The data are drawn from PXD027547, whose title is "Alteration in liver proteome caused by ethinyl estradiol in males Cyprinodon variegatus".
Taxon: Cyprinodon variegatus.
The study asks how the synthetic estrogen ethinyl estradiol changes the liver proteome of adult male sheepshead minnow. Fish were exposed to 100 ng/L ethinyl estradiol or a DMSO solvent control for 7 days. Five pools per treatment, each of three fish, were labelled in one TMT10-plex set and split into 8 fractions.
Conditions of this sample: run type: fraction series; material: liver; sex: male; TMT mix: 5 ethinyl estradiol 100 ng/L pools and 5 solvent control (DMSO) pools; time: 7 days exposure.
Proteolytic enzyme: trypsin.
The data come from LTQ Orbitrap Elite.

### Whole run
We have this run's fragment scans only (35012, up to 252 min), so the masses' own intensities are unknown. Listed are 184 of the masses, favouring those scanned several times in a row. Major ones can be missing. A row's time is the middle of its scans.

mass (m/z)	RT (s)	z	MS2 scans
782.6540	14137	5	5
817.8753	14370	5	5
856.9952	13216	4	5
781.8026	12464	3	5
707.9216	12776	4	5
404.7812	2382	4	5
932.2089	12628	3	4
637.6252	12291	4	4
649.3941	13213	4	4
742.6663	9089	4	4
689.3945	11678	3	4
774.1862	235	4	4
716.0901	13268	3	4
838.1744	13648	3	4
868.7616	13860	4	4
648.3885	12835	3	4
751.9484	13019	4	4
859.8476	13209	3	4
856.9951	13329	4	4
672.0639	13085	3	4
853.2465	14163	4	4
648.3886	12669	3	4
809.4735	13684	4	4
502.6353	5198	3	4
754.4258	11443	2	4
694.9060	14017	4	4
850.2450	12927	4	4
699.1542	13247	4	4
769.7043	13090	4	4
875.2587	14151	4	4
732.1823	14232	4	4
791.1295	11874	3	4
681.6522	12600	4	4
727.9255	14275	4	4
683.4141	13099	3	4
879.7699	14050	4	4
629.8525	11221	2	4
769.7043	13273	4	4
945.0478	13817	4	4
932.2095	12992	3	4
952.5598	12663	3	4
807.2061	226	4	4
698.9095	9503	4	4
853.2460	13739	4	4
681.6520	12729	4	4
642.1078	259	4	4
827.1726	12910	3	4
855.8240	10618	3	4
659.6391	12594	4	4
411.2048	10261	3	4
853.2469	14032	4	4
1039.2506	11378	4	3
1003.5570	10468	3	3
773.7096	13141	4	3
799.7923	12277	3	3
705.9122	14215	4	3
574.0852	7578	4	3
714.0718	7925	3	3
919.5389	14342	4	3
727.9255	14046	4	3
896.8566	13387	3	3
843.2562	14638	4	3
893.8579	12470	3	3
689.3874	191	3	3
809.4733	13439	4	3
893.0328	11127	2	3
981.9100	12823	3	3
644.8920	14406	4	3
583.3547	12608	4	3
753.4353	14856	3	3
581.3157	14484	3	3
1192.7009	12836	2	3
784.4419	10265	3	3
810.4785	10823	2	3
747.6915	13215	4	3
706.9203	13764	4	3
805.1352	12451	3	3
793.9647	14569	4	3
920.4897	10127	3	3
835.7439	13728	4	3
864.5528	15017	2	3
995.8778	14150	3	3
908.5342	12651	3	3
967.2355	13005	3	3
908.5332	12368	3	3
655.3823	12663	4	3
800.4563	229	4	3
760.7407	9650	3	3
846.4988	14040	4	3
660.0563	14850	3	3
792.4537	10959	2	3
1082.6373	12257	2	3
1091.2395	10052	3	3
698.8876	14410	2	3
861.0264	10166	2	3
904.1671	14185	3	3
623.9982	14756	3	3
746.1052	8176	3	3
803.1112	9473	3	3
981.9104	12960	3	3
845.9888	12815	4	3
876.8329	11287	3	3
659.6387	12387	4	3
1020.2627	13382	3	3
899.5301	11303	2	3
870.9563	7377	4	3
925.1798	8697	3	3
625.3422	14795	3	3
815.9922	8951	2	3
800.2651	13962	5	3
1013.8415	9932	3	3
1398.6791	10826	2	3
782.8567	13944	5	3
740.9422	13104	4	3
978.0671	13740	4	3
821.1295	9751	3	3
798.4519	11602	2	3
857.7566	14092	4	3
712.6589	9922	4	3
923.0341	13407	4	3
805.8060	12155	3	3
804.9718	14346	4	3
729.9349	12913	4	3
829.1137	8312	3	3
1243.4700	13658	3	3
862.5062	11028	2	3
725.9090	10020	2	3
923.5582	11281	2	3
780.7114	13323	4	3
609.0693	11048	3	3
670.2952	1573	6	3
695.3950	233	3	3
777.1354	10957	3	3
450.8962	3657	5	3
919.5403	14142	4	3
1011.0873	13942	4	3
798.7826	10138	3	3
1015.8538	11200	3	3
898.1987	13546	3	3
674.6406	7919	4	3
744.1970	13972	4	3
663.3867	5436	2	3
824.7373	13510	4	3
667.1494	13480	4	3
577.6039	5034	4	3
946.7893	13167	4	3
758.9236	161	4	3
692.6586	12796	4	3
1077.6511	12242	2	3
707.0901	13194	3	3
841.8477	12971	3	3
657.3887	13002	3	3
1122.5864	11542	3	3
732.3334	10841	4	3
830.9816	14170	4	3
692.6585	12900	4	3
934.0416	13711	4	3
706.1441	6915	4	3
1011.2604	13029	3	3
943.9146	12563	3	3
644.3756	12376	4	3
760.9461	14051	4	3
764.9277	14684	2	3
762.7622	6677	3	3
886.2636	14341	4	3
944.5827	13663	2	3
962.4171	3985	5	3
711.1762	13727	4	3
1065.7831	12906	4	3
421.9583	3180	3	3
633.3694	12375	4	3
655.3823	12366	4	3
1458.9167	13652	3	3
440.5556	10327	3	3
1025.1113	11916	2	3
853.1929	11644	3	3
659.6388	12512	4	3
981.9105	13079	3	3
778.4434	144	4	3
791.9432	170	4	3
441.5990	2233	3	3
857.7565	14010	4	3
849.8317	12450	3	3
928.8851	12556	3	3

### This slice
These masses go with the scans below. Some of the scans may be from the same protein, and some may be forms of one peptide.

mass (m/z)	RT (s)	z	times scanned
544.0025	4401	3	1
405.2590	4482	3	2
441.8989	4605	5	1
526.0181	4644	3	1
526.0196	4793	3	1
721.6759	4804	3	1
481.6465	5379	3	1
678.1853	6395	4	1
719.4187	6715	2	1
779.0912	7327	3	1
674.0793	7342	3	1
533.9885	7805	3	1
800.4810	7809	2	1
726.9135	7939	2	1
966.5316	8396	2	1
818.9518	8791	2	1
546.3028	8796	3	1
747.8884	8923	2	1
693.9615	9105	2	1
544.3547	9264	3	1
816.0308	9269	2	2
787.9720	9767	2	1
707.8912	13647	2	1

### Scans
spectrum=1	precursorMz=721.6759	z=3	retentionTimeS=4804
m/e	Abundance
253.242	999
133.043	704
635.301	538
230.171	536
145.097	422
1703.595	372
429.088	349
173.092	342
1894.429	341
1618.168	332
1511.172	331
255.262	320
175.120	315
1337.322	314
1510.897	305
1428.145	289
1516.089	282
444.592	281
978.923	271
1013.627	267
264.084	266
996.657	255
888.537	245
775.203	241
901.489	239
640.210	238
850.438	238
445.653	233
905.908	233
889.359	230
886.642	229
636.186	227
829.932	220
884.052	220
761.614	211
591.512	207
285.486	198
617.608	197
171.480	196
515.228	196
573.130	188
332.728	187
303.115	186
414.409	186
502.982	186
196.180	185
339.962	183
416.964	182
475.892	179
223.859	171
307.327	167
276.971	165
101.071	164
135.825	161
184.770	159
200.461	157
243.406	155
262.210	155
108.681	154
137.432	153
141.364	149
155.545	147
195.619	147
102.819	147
Labelled peaks: -
Candidates, best first: unassigned

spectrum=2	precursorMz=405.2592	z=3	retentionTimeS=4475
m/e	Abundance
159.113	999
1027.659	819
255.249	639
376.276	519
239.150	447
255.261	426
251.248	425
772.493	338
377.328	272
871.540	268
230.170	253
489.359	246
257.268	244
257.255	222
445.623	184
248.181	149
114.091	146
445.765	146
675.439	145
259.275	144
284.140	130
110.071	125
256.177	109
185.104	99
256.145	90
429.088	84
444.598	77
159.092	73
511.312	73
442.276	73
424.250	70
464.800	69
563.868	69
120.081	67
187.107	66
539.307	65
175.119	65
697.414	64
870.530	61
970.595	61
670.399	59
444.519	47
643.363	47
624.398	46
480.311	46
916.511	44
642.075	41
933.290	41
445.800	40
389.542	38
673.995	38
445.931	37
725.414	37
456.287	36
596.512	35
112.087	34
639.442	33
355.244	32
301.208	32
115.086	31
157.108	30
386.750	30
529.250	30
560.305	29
Labelled peaks:
* 376.276 = y1
* 489.359 = y2
* 675.439 = y3
* 772.493 = y4
* 386.750 = y4²⁺
* 464.800 = y5²⁺
* 1027.659 = y6
* 563.868 = y7²⁺
* 187.107 = b2
* 442.276 = b4
* 725.414 = b6
* 456.287 = y5-NH3²⁺
* 159.113 = a2
* 697.414 = a6
* 355.244 = internal-VVR
* 539.307 = internal-VRPW
* 112.087 = R-NH3 immonium
* 159.092 = W immonium
* 230.170 = tag ion
Candidates, best first:
* SVVRPWIK(tmt) [99%]

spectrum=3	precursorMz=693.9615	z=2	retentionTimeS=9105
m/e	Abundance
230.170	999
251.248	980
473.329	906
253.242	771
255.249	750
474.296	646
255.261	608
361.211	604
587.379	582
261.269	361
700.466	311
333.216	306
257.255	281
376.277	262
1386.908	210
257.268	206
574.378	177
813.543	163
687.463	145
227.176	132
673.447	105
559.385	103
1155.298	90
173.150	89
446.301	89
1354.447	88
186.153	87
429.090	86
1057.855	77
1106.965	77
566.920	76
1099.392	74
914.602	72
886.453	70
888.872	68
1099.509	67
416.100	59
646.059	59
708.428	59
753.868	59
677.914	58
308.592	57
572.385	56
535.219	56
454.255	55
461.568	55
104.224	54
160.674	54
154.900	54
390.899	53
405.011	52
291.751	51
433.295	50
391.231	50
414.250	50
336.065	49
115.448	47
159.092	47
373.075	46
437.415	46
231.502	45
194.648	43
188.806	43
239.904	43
Labelled peaks:
* 376.277 = y1
* 473.329 = y2
* 574.378 = y3
* 687.463 = y4
* 361.211 = b1
* 474.296 = b2
* 587.379 = b3
* 700.466 = b4
* 813.543 = b5
* 914.602 = b6
* 333.216 = a1
* 446.301 = a2
* 559.385 = a3
* 230.170 = tag ion
Candidates, best first:
* (tmt)-MLLLITPK(tmt) [99%]

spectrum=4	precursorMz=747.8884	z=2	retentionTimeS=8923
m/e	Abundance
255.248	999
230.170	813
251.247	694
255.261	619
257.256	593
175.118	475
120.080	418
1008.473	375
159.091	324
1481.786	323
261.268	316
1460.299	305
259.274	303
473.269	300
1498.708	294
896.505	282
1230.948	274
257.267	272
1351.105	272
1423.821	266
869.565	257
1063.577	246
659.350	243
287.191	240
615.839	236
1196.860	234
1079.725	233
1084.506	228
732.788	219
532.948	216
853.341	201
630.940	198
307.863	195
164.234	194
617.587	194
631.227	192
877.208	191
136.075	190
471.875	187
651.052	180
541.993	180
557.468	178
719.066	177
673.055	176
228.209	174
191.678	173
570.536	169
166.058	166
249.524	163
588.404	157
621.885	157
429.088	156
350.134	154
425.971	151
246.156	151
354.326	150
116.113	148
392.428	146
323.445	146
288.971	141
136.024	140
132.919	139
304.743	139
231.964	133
Labelled peaks:
* 175.118 = y1
* 246.156 = y2
* 287.191 = b1
* 473.269 = b2
* 659.350 = b3
* 1008.473 = b6
* 120.080 = F immonium
* 159.091 = W immonium
* 230.170 = tag ion
Candidates, best first:
* (tmt)-GWWFSDIQAR [75%]

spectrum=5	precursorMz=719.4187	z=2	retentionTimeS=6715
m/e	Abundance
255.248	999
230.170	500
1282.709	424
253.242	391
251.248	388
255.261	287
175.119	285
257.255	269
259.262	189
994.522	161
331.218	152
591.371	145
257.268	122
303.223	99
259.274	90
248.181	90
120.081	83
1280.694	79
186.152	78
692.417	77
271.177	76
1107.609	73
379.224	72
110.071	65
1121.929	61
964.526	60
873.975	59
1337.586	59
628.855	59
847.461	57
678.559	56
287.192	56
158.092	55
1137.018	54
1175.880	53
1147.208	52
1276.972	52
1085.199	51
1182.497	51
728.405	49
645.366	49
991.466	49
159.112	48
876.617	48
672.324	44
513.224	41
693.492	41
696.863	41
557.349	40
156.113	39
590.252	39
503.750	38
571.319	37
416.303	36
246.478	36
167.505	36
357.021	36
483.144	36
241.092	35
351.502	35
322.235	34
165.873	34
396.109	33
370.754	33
Labelled peaks:
* 175.119 = y1
* 645.366 = y6
* 847.461 = y8
* 994.522 = y9
* 1107.609 = y10
* 331.218 = b1
* 591.371 = b3
* 692.417 = b4
* 964.526 = b7
* 158.092 = y1-NH3
* 271.177 = y2-NH3
* 571.319 = y5-NH3
* 728.405 = y7-H2O
* 303.223 = a1
* 416.303 = a2
* 120.081 = F immonium
* 230.170 = tag ion
Candidates, best first:
* (tmt)-TIFTTGNSVLR [99%]

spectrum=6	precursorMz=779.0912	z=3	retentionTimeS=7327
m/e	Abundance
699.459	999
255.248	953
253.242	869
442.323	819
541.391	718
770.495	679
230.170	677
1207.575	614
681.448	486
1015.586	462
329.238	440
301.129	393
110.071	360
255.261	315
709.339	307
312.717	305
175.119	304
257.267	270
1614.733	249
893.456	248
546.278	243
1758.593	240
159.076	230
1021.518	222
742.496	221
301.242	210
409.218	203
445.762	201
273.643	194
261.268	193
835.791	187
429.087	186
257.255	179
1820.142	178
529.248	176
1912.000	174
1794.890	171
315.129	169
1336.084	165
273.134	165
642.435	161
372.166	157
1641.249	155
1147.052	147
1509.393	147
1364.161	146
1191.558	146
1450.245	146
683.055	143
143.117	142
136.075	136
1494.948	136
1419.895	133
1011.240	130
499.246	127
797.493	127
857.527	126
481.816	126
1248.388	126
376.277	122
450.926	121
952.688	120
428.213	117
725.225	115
Labelled peaks:
* 175.119 = y1
* 409.218 = y3
* 546.278 = y4
* 273.643 = y4²⁺
* 709.339 = y5
* 893.456 = y7
* 1021.518 = y8
* 1207.575 = y10
* 1794.890 = y17
* 329.238 = b1
* 442.323 = b2
* 541.391 = b3
* 642.435 = b4
* 699.459 = b5
* 770.495 = b6
* 857.527 = b7
* 1015.586 = b9
* 529.248 = y4-NH3
* 681.448 = b5-H2O
* 301.242 = a1
* 742.496 = a6
* 159.076 = internal-TG
* 273.134 = internal-YH-CO
* 301.129 = internal-YH
* 315.129 = internal-GEQ
* 372.166 = internal-AYH
* 428.213 = internal-IGEQ
* 110.071 = H immonium
* 136.075 = Y immonium
* 230.170 = tag ion
Candidates, best first:
* (tmt)-VLVTGASTGIGEQIAYHYAR [99%]

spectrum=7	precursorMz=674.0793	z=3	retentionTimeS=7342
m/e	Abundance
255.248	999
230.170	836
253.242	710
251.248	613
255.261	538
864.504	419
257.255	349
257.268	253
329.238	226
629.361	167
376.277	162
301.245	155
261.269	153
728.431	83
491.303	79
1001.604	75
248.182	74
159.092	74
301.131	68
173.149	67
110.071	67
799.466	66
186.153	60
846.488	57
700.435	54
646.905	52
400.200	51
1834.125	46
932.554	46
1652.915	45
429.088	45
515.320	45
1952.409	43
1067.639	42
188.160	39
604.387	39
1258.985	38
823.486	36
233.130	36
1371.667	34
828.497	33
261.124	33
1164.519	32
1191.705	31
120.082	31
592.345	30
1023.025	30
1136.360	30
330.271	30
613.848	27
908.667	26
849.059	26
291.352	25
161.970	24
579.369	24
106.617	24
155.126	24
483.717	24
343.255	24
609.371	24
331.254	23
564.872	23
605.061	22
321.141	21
Labelled peaks:
* 376.277 = y1
* 491.303 = y2
* 604.387 = y3
* 864.504 = y5
* 646.905 = y7²⁺
* 329.238 = b1
* 515.320 = b2
* 629.361 = b3
* 728.431 = b4
* 799.466 = b5
* 301.245 = a1
* 700.435 = a4
* 400.200 = internal-WNV
* 159.092 = W immonium
* 230.170 = tag ion
Candidates, best first:
* (tmt)-VWNVAK(tmt)PYIDK(tmt) [99%]

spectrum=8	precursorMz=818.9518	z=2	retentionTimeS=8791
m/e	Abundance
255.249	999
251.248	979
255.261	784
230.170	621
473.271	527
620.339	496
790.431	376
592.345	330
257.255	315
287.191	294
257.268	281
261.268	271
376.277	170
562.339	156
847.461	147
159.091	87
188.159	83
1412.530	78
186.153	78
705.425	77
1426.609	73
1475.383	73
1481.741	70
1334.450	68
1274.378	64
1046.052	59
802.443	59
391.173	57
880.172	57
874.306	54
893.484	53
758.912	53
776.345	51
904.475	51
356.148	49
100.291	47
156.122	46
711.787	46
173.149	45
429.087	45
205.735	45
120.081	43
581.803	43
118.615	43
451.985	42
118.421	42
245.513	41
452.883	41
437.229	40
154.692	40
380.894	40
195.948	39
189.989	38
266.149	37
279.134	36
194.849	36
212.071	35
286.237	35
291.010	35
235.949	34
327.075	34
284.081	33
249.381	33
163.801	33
Labelled peaks:
* 376.277 = y1
* 562.339 = y3
* 790.431 = y5
* 904.475 = y6
* 287.191 = b1
* 473.271 = b2
* 620.339 = b3
* 847.461 = b5
* 592.345 = a3
* 120.081 = F immonium
* 159.091 = W immonium
* 230.170 = tag ion
Candidates, best first:
* (tmt)-GWFINPMGEK(tmt) [99%]

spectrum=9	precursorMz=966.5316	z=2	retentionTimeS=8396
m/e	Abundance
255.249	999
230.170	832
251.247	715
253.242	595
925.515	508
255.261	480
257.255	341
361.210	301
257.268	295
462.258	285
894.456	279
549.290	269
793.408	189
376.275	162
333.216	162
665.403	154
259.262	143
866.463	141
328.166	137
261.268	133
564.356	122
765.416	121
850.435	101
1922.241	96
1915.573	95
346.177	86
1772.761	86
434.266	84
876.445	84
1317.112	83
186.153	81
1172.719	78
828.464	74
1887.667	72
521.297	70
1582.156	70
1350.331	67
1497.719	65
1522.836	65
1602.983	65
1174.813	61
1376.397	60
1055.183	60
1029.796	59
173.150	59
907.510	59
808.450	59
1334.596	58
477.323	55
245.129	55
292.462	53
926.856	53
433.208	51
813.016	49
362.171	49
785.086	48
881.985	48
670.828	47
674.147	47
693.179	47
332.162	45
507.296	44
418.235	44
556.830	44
Labelled peaks:
* 376.275 = y1
* 477.323 = y2
* 564.356 = y3
* 665.403 = y4
* 828.464 = y5
* 925.515 = y6
* 361.210 = b1
* 462.258 = b2
* 549.290 = b3
* 793.408 = b5
* 894.456 = b6
* 907.510 = y6-H2O
* 876.445 = b6-H2O
* 333.216 = a1
* 434.266 = a2
* 521.297 = a3
* 765.416 = a5
* 866.463 = a6
* 328.166 = internal-PFT-H2O
* 332.162 = internal-SPF
* 346.177 = internal-PFT
* 362.171 = internal-PYT
* 433.208 = internal-TSPF
* 230.170 = tag ion
Candidates, best first:
* (tmt)-MTSPFTLPYTSTK(tmt) [99%]

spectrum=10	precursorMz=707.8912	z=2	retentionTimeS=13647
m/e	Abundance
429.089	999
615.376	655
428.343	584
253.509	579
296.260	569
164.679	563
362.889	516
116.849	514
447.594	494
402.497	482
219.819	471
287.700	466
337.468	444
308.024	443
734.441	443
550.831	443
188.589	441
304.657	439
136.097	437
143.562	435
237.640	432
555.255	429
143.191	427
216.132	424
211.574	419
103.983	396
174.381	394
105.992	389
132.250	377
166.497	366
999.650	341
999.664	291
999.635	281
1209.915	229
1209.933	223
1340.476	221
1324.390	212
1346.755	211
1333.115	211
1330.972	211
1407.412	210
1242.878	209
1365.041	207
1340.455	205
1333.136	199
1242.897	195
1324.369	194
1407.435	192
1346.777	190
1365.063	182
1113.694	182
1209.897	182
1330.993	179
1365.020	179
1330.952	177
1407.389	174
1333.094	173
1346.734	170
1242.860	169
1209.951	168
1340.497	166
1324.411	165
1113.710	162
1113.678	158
Labelled peaks: -
Candidates, best first: unassigned

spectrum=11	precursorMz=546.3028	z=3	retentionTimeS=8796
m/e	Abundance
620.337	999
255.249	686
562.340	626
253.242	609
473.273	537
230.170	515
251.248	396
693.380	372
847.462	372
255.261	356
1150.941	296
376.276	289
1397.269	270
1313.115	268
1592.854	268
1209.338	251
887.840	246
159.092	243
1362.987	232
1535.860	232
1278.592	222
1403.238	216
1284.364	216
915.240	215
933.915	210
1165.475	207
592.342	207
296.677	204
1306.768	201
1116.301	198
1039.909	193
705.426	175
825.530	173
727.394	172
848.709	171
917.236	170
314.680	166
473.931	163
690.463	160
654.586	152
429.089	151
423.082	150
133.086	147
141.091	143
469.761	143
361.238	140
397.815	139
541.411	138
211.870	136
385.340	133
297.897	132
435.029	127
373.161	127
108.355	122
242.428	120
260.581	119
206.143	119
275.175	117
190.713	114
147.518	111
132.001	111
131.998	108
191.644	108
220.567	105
The same neutral mass as scan 8, in a different charge state and at about the same time. The peaks in common include that scan's b2, b3, b5, y1 and y3.
Labelled peaks:
* 376.276 = y1
* 562.340 = y3
* 693.380 = y4
* 473.273 = b2
* 620.337 = b3
* 847.462 = b5
* 592.342 = a3
* 159.092 = W immonium
* 230.170 = tag ion
Candidates, best first:
* (tmt)-GWFINPMGEK(tmt) [99%]

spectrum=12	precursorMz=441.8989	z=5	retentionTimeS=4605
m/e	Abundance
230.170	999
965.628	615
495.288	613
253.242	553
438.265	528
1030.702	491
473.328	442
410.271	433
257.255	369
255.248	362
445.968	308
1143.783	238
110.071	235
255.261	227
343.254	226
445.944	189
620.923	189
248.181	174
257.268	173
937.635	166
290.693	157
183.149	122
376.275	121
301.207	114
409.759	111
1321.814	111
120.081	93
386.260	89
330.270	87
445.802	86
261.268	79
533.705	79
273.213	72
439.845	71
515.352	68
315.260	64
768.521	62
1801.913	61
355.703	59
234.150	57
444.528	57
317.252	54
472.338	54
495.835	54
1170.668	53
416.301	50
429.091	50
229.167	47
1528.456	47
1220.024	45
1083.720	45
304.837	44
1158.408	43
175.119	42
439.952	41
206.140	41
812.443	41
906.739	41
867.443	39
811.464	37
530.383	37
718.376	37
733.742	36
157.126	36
Labelled peaks:
* 376.275 = y1
* 473.328 = y2
* 472.338 = y4²⁺
* 1030.702 = y5
* 1143.783 = y6
* 620.923 = y7²⁺
* 301.207 = b1
* 438.265 = b2
* 495.288 = b3
* 965.628 = b5
* 273.213 = a1
* 410.271 = a2
* 937.635 = a5
* 768.521 = internal-PISLK(tmt)
* 110.071 = H immonium
* 230.170 = tag ion
Candidates, best first:
* (tmt)-AHGLK(tmt)PISLK(tmt)PK(tmt) [99%]

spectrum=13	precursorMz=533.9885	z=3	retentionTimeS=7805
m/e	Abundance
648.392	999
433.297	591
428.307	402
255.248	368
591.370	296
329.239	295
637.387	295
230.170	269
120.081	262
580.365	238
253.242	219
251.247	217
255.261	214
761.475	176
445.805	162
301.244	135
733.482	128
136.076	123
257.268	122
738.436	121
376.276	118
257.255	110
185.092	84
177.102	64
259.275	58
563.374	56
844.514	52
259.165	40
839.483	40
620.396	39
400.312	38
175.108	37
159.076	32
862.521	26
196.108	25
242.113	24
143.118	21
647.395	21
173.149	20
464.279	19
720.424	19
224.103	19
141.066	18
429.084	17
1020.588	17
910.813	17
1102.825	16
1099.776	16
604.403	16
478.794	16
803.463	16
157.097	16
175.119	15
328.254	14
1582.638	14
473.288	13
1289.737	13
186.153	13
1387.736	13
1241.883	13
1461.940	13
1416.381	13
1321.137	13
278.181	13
Labelled peaks:
* 376.276 = y1
* 433.297 = y2
* 580.365 = y3
* 637.387 = y4
* 738.436 = y5
* 839.483 = y6
* 329.239 = b1
* 428.307 = b2
* 591.370 = b3
* 648.392 = b4
* 761.475 = b5
* 862.521 = b6
* 1020.588 = b8
* 720.424 = y5-H2O
* 844.514 = b6-H2O
* 301.244 = a1
* 400.312 = a2
* 563.374 = a3
* 620.396 = a4
* 733.482 = a5
* 141.066 = internal-TG-H2O
* 159.076 = internal-TG
* 120.081 = F immonium
* 136.076 = Y immonium
* 230.170 = tag ion
Candidates, best first:
* (tmt)-VVYGITTGFGK(tmt) [99%]

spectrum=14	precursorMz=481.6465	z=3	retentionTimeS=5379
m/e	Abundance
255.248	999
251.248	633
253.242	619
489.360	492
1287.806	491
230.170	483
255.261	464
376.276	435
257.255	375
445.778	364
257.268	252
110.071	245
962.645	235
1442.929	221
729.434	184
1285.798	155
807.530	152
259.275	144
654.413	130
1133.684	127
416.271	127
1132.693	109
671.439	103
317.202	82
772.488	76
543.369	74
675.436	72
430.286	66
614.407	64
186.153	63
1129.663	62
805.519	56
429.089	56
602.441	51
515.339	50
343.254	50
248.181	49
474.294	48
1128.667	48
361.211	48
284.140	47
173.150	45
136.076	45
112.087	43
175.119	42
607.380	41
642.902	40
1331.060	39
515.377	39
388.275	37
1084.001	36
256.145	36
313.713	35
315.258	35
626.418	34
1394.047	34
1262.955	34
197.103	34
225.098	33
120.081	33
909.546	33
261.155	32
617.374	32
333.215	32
Against scan 2, the neutral mass is about 229.16 Da heavier. Recurring here: that scan's y1, y2, y3 and y4. Shifted by that mass: scan 2's b2 to 416.271, b4 to 671.439.
Labelled peaks:
* 376.276 = y1
* 489.360 = y2
* 675.436 = y3
* 772.488 = y4
* 317.202 = b1
* 416.271 = b2
* 515.339 = b3
* 671.439 = b4
* 654.413 = b4-NH3
* 388.275 = a2
* 1442.929 = precursor
* 112.087 = R-NH3 immonium
* 230.170 = tag ion
Candidates, best first:
* (tmt)-SVVRPWIK(tmt) [99%]

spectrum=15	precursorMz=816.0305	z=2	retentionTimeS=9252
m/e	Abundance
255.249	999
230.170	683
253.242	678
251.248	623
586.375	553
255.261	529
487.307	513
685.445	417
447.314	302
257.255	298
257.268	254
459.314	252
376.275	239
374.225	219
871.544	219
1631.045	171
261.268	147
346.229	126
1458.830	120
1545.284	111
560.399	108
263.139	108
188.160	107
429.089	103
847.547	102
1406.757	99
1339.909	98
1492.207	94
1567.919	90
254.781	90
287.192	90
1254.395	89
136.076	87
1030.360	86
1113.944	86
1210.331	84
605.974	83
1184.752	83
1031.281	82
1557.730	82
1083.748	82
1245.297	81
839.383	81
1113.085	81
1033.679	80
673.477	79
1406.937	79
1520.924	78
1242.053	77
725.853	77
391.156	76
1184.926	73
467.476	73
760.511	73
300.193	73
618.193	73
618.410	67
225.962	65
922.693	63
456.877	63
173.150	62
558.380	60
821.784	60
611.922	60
Labelled peaks:
* 376.275 = y1
* 447.314 = y2
* 560.399 = y3
* 673.477 = y4
* 760.511 = y5
* 847.547 = y6
* 287.192 = b1
* 374.225 = b2
* 487.307 = b3
* 586.375 = b4
* 685.445 = b5
* 871.544 = b7
* 1184.752 = b10
* 346.229 = a2
* 459.314 = a3
* 558.380 = a4
* 1631.045 = precursor
* 300.193 = internal-SLV
* 230.170 = tag ion
Candidates, best first:
* (tmt)-GSLVVVSSLLAK(tmt) [99%]

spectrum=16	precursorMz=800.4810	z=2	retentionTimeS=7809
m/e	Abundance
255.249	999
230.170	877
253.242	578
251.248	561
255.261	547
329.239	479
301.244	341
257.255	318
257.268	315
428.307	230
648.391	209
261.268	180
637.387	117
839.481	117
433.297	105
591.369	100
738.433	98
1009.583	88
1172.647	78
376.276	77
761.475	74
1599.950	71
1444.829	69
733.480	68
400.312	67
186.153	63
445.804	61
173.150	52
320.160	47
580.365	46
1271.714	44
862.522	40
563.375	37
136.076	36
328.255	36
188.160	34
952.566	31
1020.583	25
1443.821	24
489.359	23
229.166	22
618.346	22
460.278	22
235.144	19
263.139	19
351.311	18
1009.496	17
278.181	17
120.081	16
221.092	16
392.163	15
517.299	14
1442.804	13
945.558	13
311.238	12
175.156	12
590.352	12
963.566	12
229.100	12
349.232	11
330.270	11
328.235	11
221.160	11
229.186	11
The same neutral mass as scan 13, in a different charge state and at about the same time. Recurring here: scan 13's b6, b8, y1, y2, y3, y4, y5 and y6.
Labelled peaks:
* 376.276 = y1
* 433.297 = y2
* 580.365 = y3
* 637.387 = y4
* 738.433 = y5
* 839.481 = y6
* 952.566 = y7
* 1009.583 = y8
* 1172.647 = y9
* 1271.714 = y10
* 329.239 = b1
* 428.307 = b2
* 591.369 = b3
* 648.391 = b4
* 761.475 = b5
* 862.522 = b6
* 963.566 = b7
* 1020.583 = b8
* 945.558 = b7-H2O
* 301.244 = a1
* 400.312 = a2
* 563.375 = a3
* 733.480 = a5
* 1599.950 = precursor
* 320.160 = internal-VYG
* 120.081 = F immonium
* 136.076 = Y immonium
* 230.170 = tag ion
Candidates, best first:
* (tmt)-VVYGITTGFGK(tmt) [99%]

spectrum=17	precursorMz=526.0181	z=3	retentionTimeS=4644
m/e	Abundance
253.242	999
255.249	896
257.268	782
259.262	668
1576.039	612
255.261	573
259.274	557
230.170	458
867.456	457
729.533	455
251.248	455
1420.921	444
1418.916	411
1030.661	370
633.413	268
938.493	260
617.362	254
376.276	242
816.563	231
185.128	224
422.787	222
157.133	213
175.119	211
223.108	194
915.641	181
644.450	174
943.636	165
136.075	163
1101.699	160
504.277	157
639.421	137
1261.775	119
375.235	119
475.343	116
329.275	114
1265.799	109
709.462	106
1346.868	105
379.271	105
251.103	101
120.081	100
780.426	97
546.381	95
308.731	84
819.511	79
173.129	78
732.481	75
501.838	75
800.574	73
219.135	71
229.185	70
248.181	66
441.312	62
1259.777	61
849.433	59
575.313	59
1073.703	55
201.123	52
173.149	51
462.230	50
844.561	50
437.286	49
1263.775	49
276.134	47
Labelled peaks:
* 376.276 = y1
* 475.343 = y2
* 546.381 = y3
* 633.413 = y4
* 644.450 = b2
* 943.636 = b5
* 1030.661 = b6
* 1101.699 = b7
* 915.641 = a5
* 1073.703 = a7
* 1576.039 = precursor
* 230.170 = tag ion
Candidates, best first:
* (tmt)-K(tmt)GVSLSAVK(tmt) [90%]

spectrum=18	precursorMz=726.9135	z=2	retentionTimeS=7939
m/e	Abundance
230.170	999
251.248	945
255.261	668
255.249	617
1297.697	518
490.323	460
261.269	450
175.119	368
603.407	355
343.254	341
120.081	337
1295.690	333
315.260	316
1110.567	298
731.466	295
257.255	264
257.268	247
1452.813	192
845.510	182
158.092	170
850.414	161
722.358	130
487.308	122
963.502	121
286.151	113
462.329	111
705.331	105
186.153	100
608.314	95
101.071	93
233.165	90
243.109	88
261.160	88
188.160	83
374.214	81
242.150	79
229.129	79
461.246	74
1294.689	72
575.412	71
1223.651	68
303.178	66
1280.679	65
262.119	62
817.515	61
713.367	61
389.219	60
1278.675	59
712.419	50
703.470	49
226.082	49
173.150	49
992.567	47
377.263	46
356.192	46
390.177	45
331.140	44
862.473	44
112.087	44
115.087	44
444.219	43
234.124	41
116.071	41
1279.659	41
Labelled peaks:
* 175.119 = y1
* 303.178 = y3
* 374.214 = y4
* 461.246 = y5
* 608.314 = y6
* 722.358 = y7
* 850.414 = y8
* 963.502 = y9
* 1110.567 = y10
* 343.254 = b1
* 490.323 = b2
* 603.407 = b3
* 731.466 = b4
* 845.510 = b5
* 992.567 = b6
* 158.092 = y1-NH3
* 229.129 = y2-NH3
* 286.151 = y3-NH3
* 444.219 = y5-NH3
* 705.331 = y7-NH3
* 315.260 = a1
* 462.329 = a2
* 575.412 = a3
* 703.470 = a4
* 817.515 = a5
* 1452.813 = precursor
* 356.192 = internal-LQN
* 389.219 = internal-FLQ
* 390.177 = internal-QNF
* 101.071 = Q immonium
* 112.087 = R-NH3 immonium
* 120.081 = F immonium
* 230.170 = tag ion
Candidates, best first:
* (tmt)-LFLQNFSAGAR [99%]

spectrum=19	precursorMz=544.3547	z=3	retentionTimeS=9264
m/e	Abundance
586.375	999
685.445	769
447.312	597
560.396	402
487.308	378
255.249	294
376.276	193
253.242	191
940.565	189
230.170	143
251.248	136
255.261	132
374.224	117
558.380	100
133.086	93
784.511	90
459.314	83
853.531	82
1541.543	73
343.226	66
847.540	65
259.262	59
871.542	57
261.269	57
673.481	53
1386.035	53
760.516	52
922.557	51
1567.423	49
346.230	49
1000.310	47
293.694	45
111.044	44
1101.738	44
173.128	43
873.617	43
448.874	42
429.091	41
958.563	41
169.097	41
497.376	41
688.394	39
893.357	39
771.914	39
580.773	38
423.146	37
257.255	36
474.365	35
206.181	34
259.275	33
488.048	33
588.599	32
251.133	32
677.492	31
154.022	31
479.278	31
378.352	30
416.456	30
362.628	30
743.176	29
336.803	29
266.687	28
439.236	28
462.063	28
Same neutral mass as scan 15, in a different charge state and at about the same time. Shared peaks include that scan's b5, b7, y1, y2, y3, y4, y5 and y6.
Labelled peaks:
* 376.276 = y1
* 447.312 = y2
* 560.396 = y3
* 673.481 = y4
* 760.516 = y5
* 847.540 = y6
* 374.224 = b2
* 487.308 = b3
* 586.375 = b4
* 685.445 = b5
* 784.511 = b6
* 871.542 = b7
* 853.531 = b7-H2O
* 940.565 = b8-H2O
* 346.230 = a2
* 459.314 = a3
* 558.380 = a4
* 230.170 = tag ion
Candidates, best first:
* (tmt)-GSLVVVSSLLAK(tmt) [99%]

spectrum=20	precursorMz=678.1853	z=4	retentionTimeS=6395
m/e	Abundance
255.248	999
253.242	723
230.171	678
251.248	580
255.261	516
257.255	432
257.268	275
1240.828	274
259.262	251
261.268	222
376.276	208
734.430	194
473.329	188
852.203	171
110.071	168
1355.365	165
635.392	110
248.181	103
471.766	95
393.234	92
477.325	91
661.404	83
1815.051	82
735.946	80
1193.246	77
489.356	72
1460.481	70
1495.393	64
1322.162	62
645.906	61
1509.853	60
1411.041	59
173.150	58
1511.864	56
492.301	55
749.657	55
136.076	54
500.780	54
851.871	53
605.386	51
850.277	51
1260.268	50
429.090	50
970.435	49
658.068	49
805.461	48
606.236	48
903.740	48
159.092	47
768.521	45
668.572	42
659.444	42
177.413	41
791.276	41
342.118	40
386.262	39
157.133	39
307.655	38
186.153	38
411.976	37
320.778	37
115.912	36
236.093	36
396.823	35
Relative to scan 12, the neutral mass is about 504.25 Da heavier. Recurring here: scan 12's y1 and y2. Shifted by that mass: that scan's b1 to 805.461 (b5 here).
Labelled peaks:
* 376.276 = y1
* 473.329 = y2
* 1240.828 = y7
* 659.444 = y12³⁺
* 393.234 = b1
* 492.301 = b2
* 605.386 = b3
* 734.430 = b4
* 805.461 = b5
* 471.766 = b6²⁺
* 1355.365 = precursor²⁺
* 110.071 = H immonium
* 136.076 = Y immonium
* 230.171 = tag ion
Candidates, best first:
* (tmt)-YVLEAHGLK(tmt)PISLK(tmt)PK(tmt) [99%]

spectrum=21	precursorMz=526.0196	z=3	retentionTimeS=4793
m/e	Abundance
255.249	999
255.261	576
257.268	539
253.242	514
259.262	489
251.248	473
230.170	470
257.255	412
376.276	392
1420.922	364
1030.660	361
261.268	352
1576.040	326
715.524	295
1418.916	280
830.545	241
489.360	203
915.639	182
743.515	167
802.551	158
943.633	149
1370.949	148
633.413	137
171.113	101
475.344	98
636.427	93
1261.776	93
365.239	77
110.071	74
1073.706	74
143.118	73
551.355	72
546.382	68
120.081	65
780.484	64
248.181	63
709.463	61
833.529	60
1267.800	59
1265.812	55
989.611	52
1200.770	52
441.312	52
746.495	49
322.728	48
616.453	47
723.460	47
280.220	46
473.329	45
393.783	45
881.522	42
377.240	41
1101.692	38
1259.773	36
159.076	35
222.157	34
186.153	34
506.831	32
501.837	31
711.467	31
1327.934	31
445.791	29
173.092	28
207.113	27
Same precursor as scan 17, but 2 min later. The peaks in common include that scan's b5, b6, b7, y1, y2, y3 and y4.
Labelled peaks:
* 376.276 = y1
* 475.344 = y2
* 546.382 = y3
* 633.413 = y4
* 746.495 = y5
* 833.529 = y6
* 989.611 = y8
* 322.728 = b2²⁺
* 743.515 = b3
* 830.545 = b4
* 943.633 = b5
* 1030.660 = b6
* 1101.692 = b7
* 551.355 = b7²⁺
* 1200.770 = b8
* 365.239 = y5-NH3²⁺
* 506.831 = b6-H2O²⁺
* 616.453 = a2
* 715.524 = a3
* 802.551 = a4
* 915.639 = a5
* 1073.706 = a7
* 1576.040 = precursor
* 230.170 = tag ion
Candidates, best first:
* (tmt)-K(tmt)GVSLSAVK(tmt) [99%]

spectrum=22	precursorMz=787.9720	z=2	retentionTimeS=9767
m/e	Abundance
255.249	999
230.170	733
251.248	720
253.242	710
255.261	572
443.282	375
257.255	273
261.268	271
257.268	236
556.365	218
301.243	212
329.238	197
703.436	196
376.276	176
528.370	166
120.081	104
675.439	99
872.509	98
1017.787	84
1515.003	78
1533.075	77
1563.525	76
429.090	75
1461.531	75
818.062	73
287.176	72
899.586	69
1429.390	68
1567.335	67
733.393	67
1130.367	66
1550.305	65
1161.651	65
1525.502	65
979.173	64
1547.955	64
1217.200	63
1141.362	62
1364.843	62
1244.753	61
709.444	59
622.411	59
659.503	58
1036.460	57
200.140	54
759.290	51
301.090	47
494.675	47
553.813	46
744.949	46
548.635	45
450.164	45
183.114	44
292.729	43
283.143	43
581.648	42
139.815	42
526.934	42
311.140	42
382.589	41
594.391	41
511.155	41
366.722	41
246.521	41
Labelled peaks:
* 376.276 = y1
* 622.411 = y3
* 709.444 = y4
* 872.509 = y5
* 329.238 = b1
* 443.282 = b2
* 556.365 = b3
* 703.436 = b4
* 301.243 = a1
* 528.370 = a3
* 675.439 = a4
* 120.081 = F immonium
* 230.170 = tag ion
Candidates, best first:
* (tmt)-VNLFYSFVK(tmt) [99%]

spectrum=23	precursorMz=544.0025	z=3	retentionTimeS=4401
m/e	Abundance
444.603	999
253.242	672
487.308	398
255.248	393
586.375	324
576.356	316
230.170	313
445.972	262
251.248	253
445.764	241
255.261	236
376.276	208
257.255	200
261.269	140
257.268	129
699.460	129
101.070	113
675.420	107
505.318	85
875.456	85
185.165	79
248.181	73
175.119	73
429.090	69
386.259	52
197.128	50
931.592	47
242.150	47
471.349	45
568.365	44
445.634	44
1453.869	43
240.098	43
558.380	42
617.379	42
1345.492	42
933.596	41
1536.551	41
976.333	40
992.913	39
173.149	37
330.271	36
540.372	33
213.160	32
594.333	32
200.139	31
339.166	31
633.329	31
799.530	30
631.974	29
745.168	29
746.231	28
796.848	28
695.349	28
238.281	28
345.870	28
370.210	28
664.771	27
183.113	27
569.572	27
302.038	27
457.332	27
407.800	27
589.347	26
Labelled peaks:
* 376.276 = y1
* 505.318 = y2
* 576.356 = y3
* 675.420 = y4
* 487.308 = b2
* 586.375 = b3
* 699.460 = b4
* 568.365 = b3-H2O
* 558.380 = a3
* 370.210 = internal-LQQ
* 101.070 = Q immonium
* 230.170 = tag ion
Candidates, best first:
* EK(tmt)VLQQVAEK(tmt) [98%]

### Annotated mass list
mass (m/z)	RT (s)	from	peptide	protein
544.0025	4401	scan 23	EK(tmt)VLQQVAEK(tmt)	Hydroxysteroid (11-beta) dehydrogenase 1-like a (A0A3Q2EB23)
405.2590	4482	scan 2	SVVRPWIK(tmt)	Histidine ammonia-lyase (A0A3Q2DZE0)
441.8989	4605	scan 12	(tmt)-AHGLK(tmt)PISLK(tmt)PK(tmt)	Histidine ammonia-lyase (A0A3Q2DZE0)
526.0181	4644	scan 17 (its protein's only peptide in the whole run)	(tmt)-K(tmt)GVSLSAVK(tmt)	H15 domain-containing protein (A0A3Q2DNP9) (rests on one peptide)
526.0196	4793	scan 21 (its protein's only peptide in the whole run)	(tmt)-K(tmt)GVSLSAVK(tmt)	H15 domain-containing protein (A0A3Q2DNP9) (rests on one peptide)
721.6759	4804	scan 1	unknown	-
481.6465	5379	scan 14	(tmt)-SVVRPWIK(tmt)	Histidine ammonia-lyase (A0A3Q2DZE0)
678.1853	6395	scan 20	(tmt)-YVLEAHGLK(tmt)PISLK(tmt)PK(tmt)	Histidine ammonia-lyase (A0A3Q2DZE0)
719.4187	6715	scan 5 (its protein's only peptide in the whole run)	(tmt)-TIFTTGNSVLR	CTP synthase (glutamine hydrolyzing) (A0A3Q2D7C9) (rests on one peptide)
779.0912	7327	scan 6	(tmt)-VLVTGASTGIGEQIAYHYAR	Hydroxysteroid (11-beta) dehydrogenase 1-like a (A0A3Q2EB23)
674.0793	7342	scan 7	(tmt)-VWNVAK(tmt)PYIDK(tmt)	Histidine ammonia-lyase (A0A3Q2DZE0)
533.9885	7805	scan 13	(tmt)-VVYGITTGFGK(tmt)	Histidine ammonia-lyase (A0A3Q2DZE0)
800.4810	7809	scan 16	(tmt)-VVYGITTGFGK(tmt)	Histidine ammonia-lyase (A0A3Q2DZE0)
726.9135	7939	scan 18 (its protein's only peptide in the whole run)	(tmt)-LFLQNFSAGAR	Parvalbumin (A0A3Q2CD15) (rests on one peptide)
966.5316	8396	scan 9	(tmt)-MTSPFTLPYTSTK(tmt)	Hydroxysteroid (11-beta) dehydrogenase 1-like a (A0A3Q2EB23)
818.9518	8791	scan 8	(tmt)-GWFINPMGEK(tmt)	Anion exchange protein (A0A3Q2D550)
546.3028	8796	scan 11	(tmt)-GWFINPMGEK(tmt)	Anion exchange protein (A0A3Q2D550)
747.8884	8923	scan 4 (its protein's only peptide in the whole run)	(tmt)-GWWFSDIQAR (uncertain)	Esterase OVCA2 (A0A3Q2GIP6), if the peptide is right (rests on one peptide)
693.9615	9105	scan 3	(tmt)-MLLLITPK(tmt)	Anion exchange protein (A0A3Q2D550)
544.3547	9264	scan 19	(tmt)-GSLVVVSSLLAK(tmt)	Hydroxysteroid (11-beta) dehydrogenase 1-like a (A0A3Q2EB23)
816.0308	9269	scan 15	(tmt)-GSLVVVSSLLAK(tmt)	Hydroxysteroid (11-beta) dehydrogenase 1-like a (A0A3Q2EB23)
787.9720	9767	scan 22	(tmt)-VNLFYSFVK(tmt)	Eukaryotic translation initiation factor 5 (A0A3Q2DBN1)
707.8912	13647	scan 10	unknown	-

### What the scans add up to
- Scans 2, 7, 12, 13, 14, 16 and 20: 5 peptides of Histidine ammonia-lyase (A0A3Q2DZE0). These scans cover residues 162-172, 285-300, 585-592 and 612-622 of its 654 residues.
- Scans 3, 8 and 11: 2 peptides of Anion exchange protein (A0A3Q2D550). These scans cover residues 597-606 and 755-762 of its 851 residues.
- Scans 6, 9, 15, 19 and 23: 4 peptides of Hydroxysteroid (11-beta) dehydrogenase 1-like a (A0A3Q2EB23). These scans cover residues 36-55, 67-76 and 162-186 of its 286 residues.